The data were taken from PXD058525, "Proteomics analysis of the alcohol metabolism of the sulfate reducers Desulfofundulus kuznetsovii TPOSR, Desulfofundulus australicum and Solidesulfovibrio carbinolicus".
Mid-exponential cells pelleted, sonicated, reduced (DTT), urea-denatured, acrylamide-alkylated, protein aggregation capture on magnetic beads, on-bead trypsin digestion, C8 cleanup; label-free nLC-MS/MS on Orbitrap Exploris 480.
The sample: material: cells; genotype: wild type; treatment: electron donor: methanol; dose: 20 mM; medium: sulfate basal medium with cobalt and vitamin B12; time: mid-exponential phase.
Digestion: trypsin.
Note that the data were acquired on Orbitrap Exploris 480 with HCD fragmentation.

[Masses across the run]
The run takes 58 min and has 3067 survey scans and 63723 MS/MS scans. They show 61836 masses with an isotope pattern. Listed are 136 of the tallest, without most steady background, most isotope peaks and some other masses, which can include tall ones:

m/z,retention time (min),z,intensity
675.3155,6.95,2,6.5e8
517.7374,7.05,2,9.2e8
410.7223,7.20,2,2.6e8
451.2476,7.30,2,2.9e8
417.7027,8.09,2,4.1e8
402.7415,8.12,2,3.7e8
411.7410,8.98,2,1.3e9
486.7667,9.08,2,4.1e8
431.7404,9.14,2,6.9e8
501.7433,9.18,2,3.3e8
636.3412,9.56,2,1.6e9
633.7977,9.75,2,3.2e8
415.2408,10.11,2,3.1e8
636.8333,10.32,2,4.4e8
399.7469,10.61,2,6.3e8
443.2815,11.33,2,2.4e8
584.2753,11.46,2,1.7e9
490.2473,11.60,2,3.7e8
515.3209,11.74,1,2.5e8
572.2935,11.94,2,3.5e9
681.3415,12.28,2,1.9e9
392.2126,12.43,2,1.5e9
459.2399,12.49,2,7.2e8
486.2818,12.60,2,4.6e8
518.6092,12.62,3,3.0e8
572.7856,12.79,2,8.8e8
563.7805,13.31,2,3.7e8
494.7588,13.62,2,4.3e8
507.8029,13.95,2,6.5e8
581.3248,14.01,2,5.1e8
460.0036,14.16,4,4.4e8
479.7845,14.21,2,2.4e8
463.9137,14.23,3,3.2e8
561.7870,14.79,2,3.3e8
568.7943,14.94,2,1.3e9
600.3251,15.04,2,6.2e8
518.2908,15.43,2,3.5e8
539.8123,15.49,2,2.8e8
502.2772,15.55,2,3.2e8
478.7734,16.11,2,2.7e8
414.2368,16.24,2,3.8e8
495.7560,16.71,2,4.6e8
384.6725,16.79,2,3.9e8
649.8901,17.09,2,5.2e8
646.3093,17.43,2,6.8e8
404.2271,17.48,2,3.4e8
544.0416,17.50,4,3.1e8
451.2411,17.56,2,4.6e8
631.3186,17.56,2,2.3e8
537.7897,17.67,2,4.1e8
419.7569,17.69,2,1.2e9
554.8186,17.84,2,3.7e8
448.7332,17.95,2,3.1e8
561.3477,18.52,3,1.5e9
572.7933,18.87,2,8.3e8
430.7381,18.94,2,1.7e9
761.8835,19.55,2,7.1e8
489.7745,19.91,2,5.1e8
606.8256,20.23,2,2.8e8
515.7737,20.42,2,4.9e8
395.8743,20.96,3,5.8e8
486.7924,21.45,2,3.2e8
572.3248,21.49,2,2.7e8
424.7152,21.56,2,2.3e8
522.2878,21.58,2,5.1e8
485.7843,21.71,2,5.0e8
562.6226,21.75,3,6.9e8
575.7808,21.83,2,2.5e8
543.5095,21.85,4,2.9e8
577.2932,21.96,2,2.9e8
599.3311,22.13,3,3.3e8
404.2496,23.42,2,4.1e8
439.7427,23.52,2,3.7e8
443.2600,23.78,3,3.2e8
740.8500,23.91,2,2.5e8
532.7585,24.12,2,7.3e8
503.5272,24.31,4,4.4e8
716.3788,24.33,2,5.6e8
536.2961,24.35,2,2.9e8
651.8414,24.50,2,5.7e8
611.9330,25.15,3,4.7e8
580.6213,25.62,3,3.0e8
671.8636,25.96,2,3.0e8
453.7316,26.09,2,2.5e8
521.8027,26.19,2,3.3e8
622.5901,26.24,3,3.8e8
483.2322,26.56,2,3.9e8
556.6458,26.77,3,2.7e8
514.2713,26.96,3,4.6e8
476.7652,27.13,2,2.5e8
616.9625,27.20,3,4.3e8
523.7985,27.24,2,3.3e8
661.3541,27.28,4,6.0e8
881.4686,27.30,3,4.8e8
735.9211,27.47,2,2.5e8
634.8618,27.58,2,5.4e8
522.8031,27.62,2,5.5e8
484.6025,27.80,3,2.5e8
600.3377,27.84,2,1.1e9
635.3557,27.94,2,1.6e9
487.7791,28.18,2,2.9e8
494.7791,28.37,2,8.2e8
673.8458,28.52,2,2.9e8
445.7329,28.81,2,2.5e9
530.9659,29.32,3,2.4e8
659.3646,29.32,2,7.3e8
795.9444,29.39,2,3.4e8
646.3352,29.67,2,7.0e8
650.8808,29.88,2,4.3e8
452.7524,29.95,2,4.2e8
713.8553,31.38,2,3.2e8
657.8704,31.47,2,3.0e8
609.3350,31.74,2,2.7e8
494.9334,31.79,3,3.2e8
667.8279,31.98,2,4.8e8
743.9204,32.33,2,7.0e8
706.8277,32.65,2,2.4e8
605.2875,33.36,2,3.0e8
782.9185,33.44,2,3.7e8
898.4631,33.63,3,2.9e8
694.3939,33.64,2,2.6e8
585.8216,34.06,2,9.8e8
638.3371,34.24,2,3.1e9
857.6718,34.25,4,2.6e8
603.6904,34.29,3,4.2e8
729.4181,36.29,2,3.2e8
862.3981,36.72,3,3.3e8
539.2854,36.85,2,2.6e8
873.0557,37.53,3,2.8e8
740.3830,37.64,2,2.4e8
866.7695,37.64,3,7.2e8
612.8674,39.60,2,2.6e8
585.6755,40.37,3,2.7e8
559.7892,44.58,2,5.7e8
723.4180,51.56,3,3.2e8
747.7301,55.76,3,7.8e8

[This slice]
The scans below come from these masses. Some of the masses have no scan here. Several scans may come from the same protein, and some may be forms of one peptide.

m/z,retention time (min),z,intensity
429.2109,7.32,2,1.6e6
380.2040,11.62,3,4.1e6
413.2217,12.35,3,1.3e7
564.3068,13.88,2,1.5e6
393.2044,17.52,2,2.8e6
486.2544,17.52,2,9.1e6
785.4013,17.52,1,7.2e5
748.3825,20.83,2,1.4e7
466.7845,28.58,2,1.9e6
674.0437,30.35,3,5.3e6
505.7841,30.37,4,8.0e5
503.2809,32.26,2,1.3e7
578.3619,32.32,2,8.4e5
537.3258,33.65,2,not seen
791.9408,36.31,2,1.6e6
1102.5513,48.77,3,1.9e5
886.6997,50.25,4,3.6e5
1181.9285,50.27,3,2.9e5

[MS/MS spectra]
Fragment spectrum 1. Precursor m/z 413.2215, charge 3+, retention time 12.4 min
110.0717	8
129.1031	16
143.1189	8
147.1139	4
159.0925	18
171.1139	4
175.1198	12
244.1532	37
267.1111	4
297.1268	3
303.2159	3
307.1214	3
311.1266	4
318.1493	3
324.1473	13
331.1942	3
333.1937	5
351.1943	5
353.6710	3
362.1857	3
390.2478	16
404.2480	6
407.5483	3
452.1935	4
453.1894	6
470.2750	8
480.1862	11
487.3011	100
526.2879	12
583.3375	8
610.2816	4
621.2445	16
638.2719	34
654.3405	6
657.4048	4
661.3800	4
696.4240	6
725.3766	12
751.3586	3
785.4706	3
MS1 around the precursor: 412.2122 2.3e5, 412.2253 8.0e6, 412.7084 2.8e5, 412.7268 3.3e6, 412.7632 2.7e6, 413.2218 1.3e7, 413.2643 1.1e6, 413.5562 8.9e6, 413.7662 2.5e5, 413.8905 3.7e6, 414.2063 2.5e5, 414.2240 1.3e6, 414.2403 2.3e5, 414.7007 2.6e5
ID: WHEQGLPSKR (99%)
Source protein: UDP-glucose 4-epimerase (galE, A0A4P6HMU2, Solidesulfovibrio carbinolicus)
Peak identities:
y4 487.3011
y4^2 244.1532
b5 638.2719
imm(W) 159.0925
y3 390.2478
b5-NH3 621.2445
b2 324.1473
y9^2 526.2879
y1 175.1198
internal GL-CO 143.1189
imm(H) 110.0717
y4-NH3 470.2750
b3 453.1894
y9^3 351.1943
y6 657.4048
internal GL 171.1139
internal HEQG 452.1935
b5-NH3^2 311.1266
internal HE 267.1111
b6 751.3586
y2 303.2159
y7 785.4706
precursor-NH3^3 407.5483

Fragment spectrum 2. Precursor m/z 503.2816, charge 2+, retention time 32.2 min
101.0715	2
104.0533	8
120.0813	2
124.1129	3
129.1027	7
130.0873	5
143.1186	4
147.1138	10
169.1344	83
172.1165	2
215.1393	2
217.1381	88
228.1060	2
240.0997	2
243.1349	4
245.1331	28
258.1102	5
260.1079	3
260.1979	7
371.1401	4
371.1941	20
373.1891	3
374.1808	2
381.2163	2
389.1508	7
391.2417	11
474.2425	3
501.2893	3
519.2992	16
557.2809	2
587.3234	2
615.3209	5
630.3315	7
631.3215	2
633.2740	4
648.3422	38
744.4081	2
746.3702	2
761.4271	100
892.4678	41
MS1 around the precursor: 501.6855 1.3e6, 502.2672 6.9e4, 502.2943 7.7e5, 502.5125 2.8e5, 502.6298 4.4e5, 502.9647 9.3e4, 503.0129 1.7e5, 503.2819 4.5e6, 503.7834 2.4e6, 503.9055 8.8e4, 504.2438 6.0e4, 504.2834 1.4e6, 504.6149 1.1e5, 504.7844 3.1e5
ID: LMIEQMLK (99%)
Source protein: UDP-glucose 4-epimerase (galE, A0A4P6HMU2, Solidesulfovibrio carbinolicus)
Peak identities:
y6 761.4271
a2 217.1381
y7 892.4678
y5 648.3422
b2 245.1331
internal IEQ 371.1941
y4 519.2992
y3 391.2417
y1 147.1138
imm(M) 104.0533
y2 260.1979
internal EQM 389.1508
y5-H2O 630.3315
y1-H2O 129.1027
y1-NH3 130.0873
b5 615.3209
internal EQ 258.1102
internal IE 243.1349
internal EQM-H2O 371.1401
y4-H2O 501.2893
internal QM 260.1079
imm(Q) 101.0715
internal EQ-H2O 240.0997
a5 587.3234
y6^2 381.2163
internal IE-CO 215.1393
y5-NH3 631.3215

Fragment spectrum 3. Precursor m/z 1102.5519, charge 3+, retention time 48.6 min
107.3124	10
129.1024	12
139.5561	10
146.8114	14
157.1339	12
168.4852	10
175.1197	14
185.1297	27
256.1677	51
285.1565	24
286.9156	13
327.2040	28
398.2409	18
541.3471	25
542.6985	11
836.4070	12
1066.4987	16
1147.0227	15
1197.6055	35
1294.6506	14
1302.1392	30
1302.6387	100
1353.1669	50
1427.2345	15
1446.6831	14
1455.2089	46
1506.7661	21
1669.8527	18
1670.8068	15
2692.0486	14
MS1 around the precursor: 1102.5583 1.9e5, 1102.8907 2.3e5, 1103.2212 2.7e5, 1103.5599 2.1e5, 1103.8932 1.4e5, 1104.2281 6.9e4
ID: ALAAAGFTPITYDNMVYGHDWAVNWGPLVR (90%)
Source protein: UDP-glucose 4-epimerase (galE, A0A4P6HMU2, Solidesulfovibrio carbinolicus)
Peak identities:
b3 256.1677
y22^2 1302.1392
b4 327.2040
b2 185.1297
y5 541.3471
internal AVN 285.1565
y13 1506.7661
b5 398.2409
y1 175.1197
a2 157.1339

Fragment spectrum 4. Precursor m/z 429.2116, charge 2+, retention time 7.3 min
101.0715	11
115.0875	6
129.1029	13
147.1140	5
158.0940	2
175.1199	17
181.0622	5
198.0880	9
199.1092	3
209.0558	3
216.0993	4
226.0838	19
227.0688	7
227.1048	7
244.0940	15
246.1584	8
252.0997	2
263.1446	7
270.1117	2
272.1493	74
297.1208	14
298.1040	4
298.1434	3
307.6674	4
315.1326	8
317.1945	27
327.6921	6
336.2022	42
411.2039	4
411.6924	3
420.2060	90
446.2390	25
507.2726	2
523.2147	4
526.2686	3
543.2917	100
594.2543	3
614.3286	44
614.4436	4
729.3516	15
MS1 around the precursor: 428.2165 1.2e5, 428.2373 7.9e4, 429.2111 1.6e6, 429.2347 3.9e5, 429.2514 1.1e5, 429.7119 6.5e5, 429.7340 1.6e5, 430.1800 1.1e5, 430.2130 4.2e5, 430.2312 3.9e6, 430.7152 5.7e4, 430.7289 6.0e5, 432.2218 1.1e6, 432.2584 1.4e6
ID: QDAPEAAR (99%)
Source protein: FadR family transcriptional regulator (C3Y92_07895, A0A4P6HJV7, Solidesulfovibrio carbinolicus)
Peak identities:
y5 543.2917
precursor-H2O^2 420.2060
y5^2 272.1493
y6 614.3286
y3 317.1945
y4 446.2390
b2-H2O 226.0838
y1 175.1199
b2 244.0940
y7 729.3516
b3-H2O 297.1208
a1 101.0715
y2 246.1584
b3 315.1326
b2-NH3 227.0688
y5-H2O^2 263.1446
internal PE 227.1048
a2 216.0993
b3-NH3 298.1040
b5-H2O 523.2147
y6^2 307.6674
y5-NH3 526.2686
internal APE 298.1434
internal PE-CO 199.1092
b6-H2O 594.2543
y1-NH3 158.0940

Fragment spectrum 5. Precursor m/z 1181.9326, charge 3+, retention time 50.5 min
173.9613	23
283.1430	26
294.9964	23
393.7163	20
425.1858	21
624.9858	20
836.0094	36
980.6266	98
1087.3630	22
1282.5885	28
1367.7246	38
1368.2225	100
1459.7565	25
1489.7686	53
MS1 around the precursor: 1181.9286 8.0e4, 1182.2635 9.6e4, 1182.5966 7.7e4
ID: YFNAAGADPDGQIGEDHDPETHLIPLVIAAALGR (60%) / other (40%)
Source protein: UDP-glucose 4-epimerase (galE, A0A4P6HMU2, Solidesulfovibrio carbinolicus), if the peptide is right
Peak identities:
y26^2 13C 1368.2225
y10 980.6266
y26^2 1367.7246
y16^2 836.0094
b24^2 1282.5885
b3 425.1858

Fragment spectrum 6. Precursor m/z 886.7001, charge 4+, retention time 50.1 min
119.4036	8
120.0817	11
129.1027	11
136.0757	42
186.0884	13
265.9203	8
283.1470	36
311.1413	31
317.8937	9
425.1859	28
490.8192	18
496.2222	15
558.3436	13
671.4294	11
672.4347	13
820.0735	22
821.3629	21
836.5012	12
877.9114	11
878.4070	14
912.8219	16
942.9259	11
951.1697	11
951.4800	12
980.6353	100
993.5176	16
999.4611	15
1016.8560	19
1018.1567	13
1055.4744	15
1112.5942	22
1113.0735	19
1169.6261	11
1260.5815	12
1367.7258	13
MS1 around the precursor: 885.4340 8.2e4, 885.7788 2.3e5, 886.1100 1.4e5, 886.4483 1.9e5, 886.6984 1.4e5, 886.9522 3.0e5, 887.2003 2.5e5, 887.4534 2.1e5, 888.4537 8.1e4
ID: YFNAAGADPDGQIGEDHDPETHLIPLVIAAALGR (90%)
Source protein: UDP-glucose 4-epimerase (galE, A0A4P6HMU2, Solidesulfovibrio carbinolicus)
Peak identities:
y10 980.6353
imm(Y) 136.0757
a2 283.1470
b2 311.1413
b3 425.1859
y21^2 1112.5942
y30^3 1016.8560
y10^2 490.8192
b4 496.2222
y6 558.3436
internal NA 186.0884
y26^2 1367.7258
y13^2 672.4347
y7 671.4294
imm(F) 120.0817

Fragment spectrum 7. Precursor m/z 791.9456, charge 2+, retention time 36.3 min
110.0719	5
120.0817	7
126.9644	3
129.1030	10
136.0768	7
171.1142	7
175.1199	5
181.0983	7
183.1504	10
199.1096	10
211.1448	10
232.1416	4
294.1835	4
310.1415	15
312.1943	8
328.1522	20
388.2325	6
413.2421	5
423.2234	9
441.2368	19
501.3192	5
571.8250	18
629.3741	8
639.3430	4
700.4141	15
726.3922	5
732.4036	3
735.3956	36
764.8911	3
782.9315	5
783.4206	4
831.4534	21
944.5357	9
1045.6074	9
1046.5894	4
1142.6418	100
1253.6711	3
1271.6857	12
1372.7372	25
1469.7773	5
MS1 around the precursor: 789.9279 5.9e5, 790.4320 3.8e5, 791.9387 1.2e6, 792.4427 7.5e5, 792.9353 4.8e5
ID: IPTEPTLMAQLGVGR (90%)
Source protein: FadR family transcriptional regulator (C3Y92_07895, A0A4P6HJV7, Solidesulfovibrio carbinolicus)
Peak identities:
y11 1142.6418
y14^2 735.3956
y13 1372.7372
y8 831.4534
internal PTE 328.1522
b4 441.2368
y11^2 571.8250
internal PTE-H2O 310.1415
y7 700.4141
y12 1271.6857
b2 211.1448
internal PT 199.1096
a2 183.1504
b4-H2O 423.2234
y9 944.5357
y6 629.3741
b3 312.1943
internal PT-H2O 181.0983
internal LG 171.1142
y4 388.2325
a4 413.2421
precursor-H2O^2 782.9315
y5 501.3192
y14-H2O^2 726.3922
y14 1469.7773
y1 175.1199
b3-H2O 294.1835
y2 232.1416
b6 639.3430
precursor-NH3^2 783.4206
y12-H2O 1253.6711

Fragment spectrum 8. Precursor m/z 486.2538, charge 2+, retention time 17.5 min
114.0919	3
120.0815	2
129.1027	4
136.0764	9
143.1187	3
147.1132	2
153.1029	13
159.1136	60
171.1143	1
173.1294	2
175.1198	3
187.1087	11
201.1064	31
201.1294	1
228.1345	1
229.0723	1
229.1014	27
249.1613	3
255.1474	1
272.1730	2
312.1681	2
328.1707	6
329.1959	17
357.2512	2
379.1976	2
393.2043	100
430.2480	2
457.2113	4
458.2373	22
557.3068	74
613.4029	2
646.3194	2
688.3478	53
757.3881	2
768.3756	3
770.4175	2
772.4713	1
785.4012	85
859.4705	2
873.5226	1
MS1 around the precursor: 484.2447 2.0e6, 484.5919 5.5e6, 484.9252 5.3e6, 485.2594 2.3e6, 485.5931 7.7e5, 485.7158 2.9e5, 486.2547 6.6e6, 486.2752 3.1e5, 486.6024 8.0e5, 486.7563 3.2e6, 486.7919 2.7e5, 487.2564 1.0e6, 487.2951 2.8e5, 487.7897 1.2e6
ID: SVPMVEGPR (99%)
Source protein: UDP-glucose 4-epimerase (galE, A0A4P6HMU2, Solidesulfovibrio carbinolicus)
Peak identities:
y7^2 393.2043
y7 785.4012
y5 557.3068
a2 159.1136
y6 688.3478
internal PM-CO 201.1064
internal PM 229.1014
y4 458.2373
y3 329.1959
b2 187.1087
internal VPM 328.1707
internal PMVE 457.2113
y7-NH3 768.3756
y1 175.1198
y3-NH3 312.1681
y2 272.1730
y2-NH3 255.1474

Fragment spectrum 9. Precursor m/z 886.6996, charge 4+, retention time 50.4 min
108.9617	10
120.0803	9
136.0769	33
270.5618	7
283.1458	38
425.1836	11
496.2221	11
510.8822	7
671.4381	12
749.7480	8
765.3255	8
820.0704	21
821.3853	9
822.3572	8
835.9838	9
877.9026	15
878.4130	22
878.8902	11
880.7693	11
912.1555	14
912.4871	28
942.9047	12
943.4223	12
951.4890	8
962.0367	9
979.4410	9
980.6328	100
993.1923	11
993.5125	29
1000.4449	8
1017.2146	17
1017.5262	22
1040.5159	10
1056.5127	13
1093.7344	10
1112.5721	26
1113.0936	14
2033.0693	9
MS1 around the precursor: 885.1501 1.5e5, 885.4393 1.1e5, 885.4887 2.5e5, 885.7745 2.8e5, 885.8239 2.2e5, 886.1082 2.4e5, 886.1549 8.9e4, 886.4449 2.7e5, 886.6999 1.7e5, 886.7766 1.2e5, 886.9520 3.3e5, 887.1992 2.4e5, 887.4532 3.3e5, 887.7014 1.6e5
The same precursor as scan 6 and at about the same time. The peaks in common include scan 6's b3, b4, y10 and y21^2.
ID: YFNAAGADPDGQIGEDHDPETHLIPLVIAAALGR (60%) / other (40%)
Source protein: UDP-glucose 4-epimerase (galE, A0A4P6HMU2, Solidesulfovibrio carbinolicus), if the peptide is right
Peak identities:
y10 980.6328
a2 283.1458
imm(Y) 136.0769
y26^3 13C 912.4871
y21^2 1112.5721
y26^3 912.1555
b4 496.2221
b3 425.1836
y31^3 1040.5159
y18^2 962.0367
imm(F) 120.0803

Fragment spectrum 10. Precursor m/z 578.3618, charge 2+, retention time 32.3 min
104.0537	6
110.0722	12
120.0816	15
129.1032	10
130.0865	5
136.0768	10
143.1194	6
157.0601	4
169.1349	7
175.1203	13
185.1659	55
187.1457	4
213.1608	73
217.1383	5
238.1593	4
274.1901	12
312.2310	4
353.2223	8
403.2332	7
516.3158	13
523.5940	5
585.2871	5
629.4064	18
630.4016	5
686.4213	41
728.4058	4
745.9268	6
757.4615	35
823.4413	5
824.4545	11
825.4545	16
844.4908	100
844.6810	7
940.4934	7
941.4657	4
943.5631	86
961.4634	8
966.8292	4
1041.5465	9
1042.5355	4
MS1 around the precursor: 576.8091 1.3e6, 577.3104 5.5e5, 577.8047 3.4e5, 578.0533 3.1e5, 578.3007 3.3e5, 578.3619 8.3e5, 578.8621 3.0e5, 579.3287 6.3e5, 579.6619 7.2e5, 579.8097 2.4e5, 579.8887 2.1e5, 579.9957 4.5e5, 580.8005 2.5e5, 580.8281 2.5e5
ID: VLVSAGLLEVR (99%)
Source protein: FadR family transcriptional regulator (C3Y92_07895, A0A4P6HJV7, Solidesulfovibrio carbinolicus)
Peak identities:
y8 844.4908
y9 943.5631
b2 213.1608
a2 185.1659
y6 686.4213
y7 757.4615
y5 629.4064
y1 175.1203
y4 516.3158
y2 274.1901
y3 403.2332
b3 312.2310

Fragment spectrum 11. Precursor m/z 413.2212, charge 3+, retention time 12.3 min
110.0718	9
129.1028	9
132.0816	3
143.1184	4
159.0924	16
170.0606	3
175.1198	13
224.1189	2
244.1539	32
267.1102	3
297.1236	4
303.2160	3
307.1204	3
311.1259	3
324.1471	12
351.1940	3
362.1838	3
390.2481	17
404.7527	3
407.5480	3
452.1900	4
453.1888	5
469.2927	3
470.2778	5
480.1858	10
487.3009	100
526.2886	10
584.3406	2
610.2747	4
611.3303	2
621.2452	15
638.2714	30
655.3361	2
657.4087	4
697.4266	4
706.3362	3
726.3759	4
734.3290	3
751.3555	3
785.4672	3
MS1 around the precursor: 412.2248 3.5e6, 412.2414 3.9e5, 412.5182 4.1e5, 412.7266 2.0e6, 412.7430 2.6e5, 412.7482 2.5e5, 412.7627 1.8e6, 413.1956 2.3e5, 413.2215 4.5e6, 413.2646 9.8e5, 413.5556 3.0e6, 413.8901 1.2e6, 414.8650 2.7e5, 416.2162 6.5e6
The same precursor as scan 1 and at about the same time. The peaks in common include that scan's y2, y3, y4, y4^2, y6, y7, y9^2 and y9^3.
ID: WHEQGLPSKR (99%)
Source protein: UDP-glucose 4-epimerase (galE, A0A4P6HMU2, Solidesulfovibrio carbinolicus)
Peak identities:
y4 487.3009
y4^2 244.1539
b5 638.2714
y3 390.2481
imm(W) 159.0924
b5-NH3 621.2452
y1 175.1198
b2 324.1471
y9^2 526.2886
imm(H) 110.0718
y4-NH3 470.2778
b3 453.1888
internal HEQG 452.1900
y6 657.4087
a5 610.2747
y4-H2O 469.2927
b6 751.3555
internal HE 267.1102
b6-NH3 734.3290
y7 785.4672
y9^3 351.1940
b5-NH3^2 311.1259
y2 303.2160
precursor-NH3^3 407.5480

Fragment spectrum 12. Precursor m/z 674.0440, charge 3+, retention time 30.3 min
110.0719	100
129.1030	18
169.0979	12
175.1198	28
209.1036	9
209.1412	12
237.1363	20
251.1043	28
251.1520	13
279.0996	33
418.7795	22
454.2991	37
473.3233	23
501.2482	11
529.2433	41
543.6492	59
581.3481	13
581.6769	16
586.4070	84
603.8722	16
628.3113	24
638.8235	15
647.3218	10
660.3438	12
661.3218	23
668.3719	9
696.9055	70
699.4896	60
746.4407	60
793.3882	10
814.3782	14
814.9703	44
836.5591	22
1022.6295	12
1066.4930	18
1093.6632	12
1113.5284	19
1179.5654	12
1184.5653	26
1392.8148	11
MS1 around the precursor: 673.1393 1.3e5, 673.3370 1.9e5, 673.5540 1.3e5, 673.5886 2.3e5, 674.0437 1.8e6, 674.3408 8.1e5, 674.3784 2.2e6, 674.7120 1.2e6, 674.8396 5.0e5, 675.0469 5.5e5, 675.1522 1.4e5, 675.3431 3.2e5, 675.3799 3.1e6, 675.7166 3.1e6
ID: DYIHVADLADAHILAVKR (99%)
Source protein: UDP-glucose 4-epimerase (galE, A0A4P6HMU2, Solidesulfovibrio carbinolicus)
Peak identities:
imm(H) 110.0719
y5 586.4070
y13^2 696.9055
y14^2 746.4407
y6 699.4896
y15^3 543.6492
y15^2 814.9703
b4 529.2433
y8^2 454.2991
b2 279.0996
a2 251.1043
y1 175.1198
b11 1184.5653
b5 628.3113
b12^2 661.3218
y4 473.3233
y7 836.5591
y7^2 418.7795
internal HV 237.1363
b10 1113.5284
y11^2 603.8722
b7 814.3782
y16^3 581.3481
internal IH 251.1520
internal HV-CO 209.1412
y10 1093.6632
y13 1392.8148
a4 501.2482
precursor-NH3^3 668.3719
internal AH 209.1036

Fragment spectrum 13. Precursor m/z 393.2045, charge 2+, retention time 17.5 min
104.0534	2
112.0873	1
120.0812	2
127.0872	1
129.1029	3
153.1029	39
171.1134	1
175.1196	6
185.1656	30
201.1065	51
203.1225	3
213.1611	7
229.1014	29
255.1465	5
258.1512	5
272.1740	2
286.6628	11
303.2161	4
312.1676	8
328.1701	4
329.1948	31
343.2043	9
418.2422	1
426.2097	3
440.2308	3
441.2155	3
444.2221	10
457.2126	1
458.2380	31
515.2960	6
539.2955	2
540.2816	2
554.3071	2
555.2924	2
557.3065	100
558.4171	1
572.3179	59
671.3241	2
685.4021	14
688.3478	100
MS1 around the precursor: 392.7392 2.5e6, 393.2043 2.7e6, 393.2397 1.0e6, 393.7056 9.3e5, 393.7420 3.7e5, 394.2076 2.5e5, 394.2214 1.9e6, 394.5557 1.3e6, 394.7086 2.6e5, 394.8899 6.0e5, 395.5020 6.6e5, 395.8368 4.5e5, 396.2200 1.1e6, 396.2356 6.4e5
Compared with scan 8, the neutral mass is about 186.10 Da lighter. The two peak together, so the shorter may have broken off the longer in the ion source. Recurring here: that scan's y1, y2, y3, y4, y5 and y6.
ID: PMVEGPR (99%)
Source protein: UDP-glucose 4-epimerase (galE, A0A4P6HMU2, Solidesulfovibrio carbinolicus)
Peak identities:
y5 557.3065
y6 688.3478
a2 201.1065
y4 458.2380
y3 329.1948
b2 229.1014
y3-NH3 312.1676
y1 175.1196
y2-NH3 255.1465
b3 328.1701
y4-NH3 441.2155
y4-H2O 440.2308
y5-NH3 540.2816
imm(M) 104.0534
y6-NH3 671.3241
y2 272.1740
y5-H2O 539.2955
b4 457.2126
imm(R-NH3) 112.0873

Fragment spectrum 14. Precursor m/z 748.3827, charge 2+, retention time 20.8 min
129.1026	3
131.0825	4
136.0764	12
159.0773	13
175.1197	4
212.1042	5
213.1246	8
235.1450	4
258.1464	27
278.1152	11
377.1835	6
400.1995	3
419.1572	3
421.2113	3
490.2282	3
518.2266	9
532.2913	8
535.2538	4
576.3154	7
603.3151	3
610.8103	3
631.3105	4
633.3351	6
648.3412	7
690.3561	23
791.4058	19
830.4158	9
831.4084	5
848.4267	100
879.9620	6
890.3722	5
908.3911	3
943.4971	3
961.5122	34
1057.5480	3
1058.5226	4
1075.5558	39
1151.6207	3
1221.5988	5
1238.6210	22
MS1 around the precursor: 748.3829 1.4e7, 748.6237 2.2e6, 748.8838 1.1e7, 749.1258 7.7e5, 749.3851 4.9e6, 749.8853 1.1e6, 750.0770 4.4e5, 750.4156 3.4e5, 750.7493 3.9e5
ID: SAVYNLGTGTGNSVR (99%)
Source protein: UDP-glucose 4-epimerase (galE, A0A4P6HMU2, Solidesulfovibrio carbinolicus)
Peak identities:
y9 848.4267
y11 1075.5558
y10 961.5122
b3 258.1464
y7 690.3561
y12 1238.6210
y8 791.4058
b2 159.0773
imm(Y) 136.0764
internal YN 278.1152
b5-NH3 518.2266
y9-H2O 830.4158
y5 532.2913
b6 648.3412
internal VYN 377.1835
y6 633.3351
y12-NH3 1221.5988
y9-NH3 831.4084
a2 131.0825
y1 175.1197
b5 535.2538
y11-NH3 1058.5226
b6-NH3 631.3105
y11-H2O 1057.5480
b4 421.2113
y12-H2O^2 610.8103
y10-H2O 943.4971

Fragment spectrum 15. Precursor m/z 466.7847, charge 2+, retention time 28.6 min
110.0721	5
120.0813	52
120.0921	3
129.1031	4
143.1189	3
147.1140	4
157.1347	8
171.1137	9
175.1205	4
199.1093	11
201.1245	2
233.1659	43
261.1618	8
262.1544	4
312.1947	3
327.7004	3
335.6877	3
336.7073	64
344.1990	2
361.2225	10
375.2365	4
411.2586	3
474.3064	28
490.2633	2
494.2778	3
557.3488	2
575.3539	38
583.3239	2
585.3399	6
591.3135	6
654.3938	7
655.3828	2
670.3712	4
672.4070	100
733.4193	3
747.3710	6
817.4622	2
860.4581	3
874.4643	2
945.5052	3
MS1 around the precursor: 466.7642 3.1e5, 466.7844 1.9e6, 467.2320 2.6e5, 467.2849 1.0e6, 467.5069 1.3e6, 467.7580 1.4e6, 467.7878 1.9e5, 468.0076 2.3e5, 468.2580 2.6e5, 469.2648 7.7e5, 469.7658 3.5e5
ID: LFPTLVSR (98%)
Source protein: DNA polymerase III subunit delta (C3Y92_19000, A0A4P6HPI7, Solidesulfovibrio carbinolicus)
Peak identities:
y6 672.4070
y6^2 336.7073
imm(F) 120.0813
a2 233.1659
y5 575.3539
y4 474.3064
internal PT 199.1093
y3 361.2225
internal PT-CO 171.1137
b2 261.1618
y6-H2O 654.3938
y2 262.1544
y1 175.1205
internal PTL 312.1947
y6-H2O^2 327.7004
y6-NH3 655.3828
y5-H2O 557.3488
y3-NH3 344.1990

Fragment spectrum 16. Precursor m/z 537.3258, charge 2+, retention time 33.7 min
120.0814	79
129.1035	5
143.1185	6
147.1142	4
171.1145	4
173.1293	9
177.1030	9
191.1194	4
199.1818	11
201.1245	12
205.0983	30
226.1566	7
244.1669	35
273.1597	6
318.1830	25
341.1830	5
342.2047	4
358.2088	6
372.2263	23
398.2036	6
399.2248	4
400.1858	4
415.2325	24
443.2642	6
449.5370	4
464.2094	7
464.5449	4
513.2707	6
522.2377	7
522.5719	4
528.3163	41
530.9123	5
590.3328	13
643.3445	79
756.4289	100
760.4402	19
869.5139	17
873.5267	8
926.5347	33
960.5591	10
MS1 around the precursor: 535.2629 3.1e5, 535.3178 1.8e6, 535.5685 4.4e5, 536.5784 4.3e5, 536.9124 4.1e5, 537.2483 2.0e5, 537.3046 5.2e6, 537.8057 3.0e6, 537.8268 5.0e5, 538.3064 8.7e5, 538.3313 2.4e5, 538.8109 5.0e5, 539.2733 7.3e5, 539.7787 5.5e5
ID: ISLGIFAPGAK (99%)
Source protein: FadR family transcriptional regulator (C3Y92_07895, A0A4P6HJV7, Solidesulfovibrio carbinolicus)
Peak identities:
imm(F) 120.0814
precursor-H2O^2 528.3163
internal GIF 318.1830
y4 372.2263
y8 760.4402
y6 590.3328
b2 201.1245
y10 960.5591
a2 173.1293
y9 873.5267
y5 443.2642
y1-H2O 129.1035
y1 147.1142

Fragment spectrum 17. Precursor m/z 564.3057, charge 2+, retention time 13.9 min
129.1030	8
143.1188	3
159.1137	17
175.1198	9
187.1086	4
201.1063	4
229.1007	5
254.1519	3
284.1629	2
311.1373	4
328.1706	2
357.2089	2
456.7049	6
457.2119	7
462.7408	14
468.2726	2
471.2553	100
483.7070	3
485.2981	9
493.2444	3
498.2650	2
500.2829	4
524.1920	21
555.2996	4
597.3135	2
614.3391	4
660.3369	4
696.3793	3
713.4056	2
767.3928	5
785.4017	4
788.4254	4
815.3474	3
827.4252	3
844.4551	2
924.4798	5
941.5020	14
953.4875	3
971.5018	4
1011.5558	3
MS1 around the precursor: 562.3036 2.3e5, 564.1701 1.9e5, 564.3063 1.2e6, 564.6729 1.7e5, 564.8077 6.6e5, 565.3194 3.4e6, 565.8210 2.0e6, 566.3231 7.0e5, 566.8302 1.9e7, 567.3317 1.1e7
Relative to scan 8, this peptide measures about 156.10 Da heavier. Recurring here: scan 8's b2 and y1. Shifted by that mass: scan 8's y3 to 485.2981 (y4 here), y4 to 614.3391 (y5 here), y5 to 713.4056 (y6 here), y6 to 844.4551 (y7 here), y7 to 941.5020 (y8 here).
ID: SVPMVEGPRR (99%)
Source protein: UDP-glucose 4-epimerase (galE, A0A4P6HMU2, Solidesulfovibrio carbinolicus)
Peak identities:
y8^2 471.2553
a2 159.1137
y8 941.5020
y8-NH3^2 462.7408
y1 175.1198
y4 485.2981
internal PMVE 457.2119
y8-NH3 924.4798
internal PM 229.1007
y5 614.3391
precursor-H2O^2 555.2996
b2 187.1086
internal PM-CO 201.1063
b9 953.4875
y7-NH3 827.4252
y6-NH3 696.3793
internal VPM 328.1706
y6^2 357.2089
y4-NH3 468.2726
y5-NH3 597.3135
b3 284.1629
y7 844.4551
y6 713.4056

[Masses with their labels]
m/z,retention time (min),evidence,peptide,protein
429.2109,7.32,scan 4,QDAPEAAR,FadR family transcriptional regulator (A0A4P6HJV7)
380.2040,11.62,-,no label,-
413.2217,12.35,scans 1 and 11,WHEQGLPSKR,galE
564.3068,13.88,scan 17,SVPMVEGPRR,galE
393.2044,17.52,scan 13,PMVEGPR,galE
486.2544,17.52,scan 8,SVPMVEGPR,galE
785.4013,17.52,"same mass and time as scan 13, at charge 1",PMVEGPR,galE
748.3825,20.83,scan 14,SAVYNLGTGTGNSVR,galE
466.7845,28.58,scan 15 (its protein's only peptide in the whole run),LFPTLVSR,DNA polymerase III subunit delta (A0A4P6HPI7) (rests on one peptide)
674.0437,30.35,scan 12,DYIHVADLADAHILAVKR,galE
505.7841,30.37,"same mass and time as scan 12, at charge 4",DYIHVADLADAHILAVKR,galE
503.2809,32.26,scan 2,LMIEQMLK,galE
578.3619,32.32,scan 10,VLVSAGLLEVR,FadR family transcriptional regulator (A0A4P6HJV7)
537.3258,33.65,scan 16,ISLGIFAPGAK,FadR family transcriptional regulator (A0A4P6HJV7)
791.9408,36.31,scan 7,IPTEPTLMAQLGVGR,FadR family transcriptional regulator (A0A4P6HJV7)
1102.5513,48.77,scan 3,ALAAAGFTPITYDNMVYGHDWAVNWGPLVR,galE
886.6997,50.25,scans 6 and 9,YFNAAGADPDGQIGEDHDPETHLIPLVIAAALGR,galE
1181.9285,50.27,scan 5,YFNAAGADPDGQIGEDHDPETHLIPLVIAAALGR (uncertain),"galE, if the peptide is right"

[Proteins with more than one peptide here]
- Scans 1, 2, 3, 6, 8, 11, 12, 13, 14 and 17: 9 peptides of UDP-glucose 4-epimerase (galE, A0A4P6HMU2, Solidesulfovibrio carbinolicus). These scans cover residues 21-50, 147-154, 169-202, 223-240, 247-261, 274-283 and 320-329 of its 337 residues. Scans 5 and 9 may belong here too.
- Scans 4, 7, 10 and 16: 4 peptides of FadR family transcriptional regulator (C3Y92_07895, A0A4P6HJV7, Solidesulfovibrio carbinolicus). These scans cover residues 25-50, 59-69 and 206-213 of its 231 residues.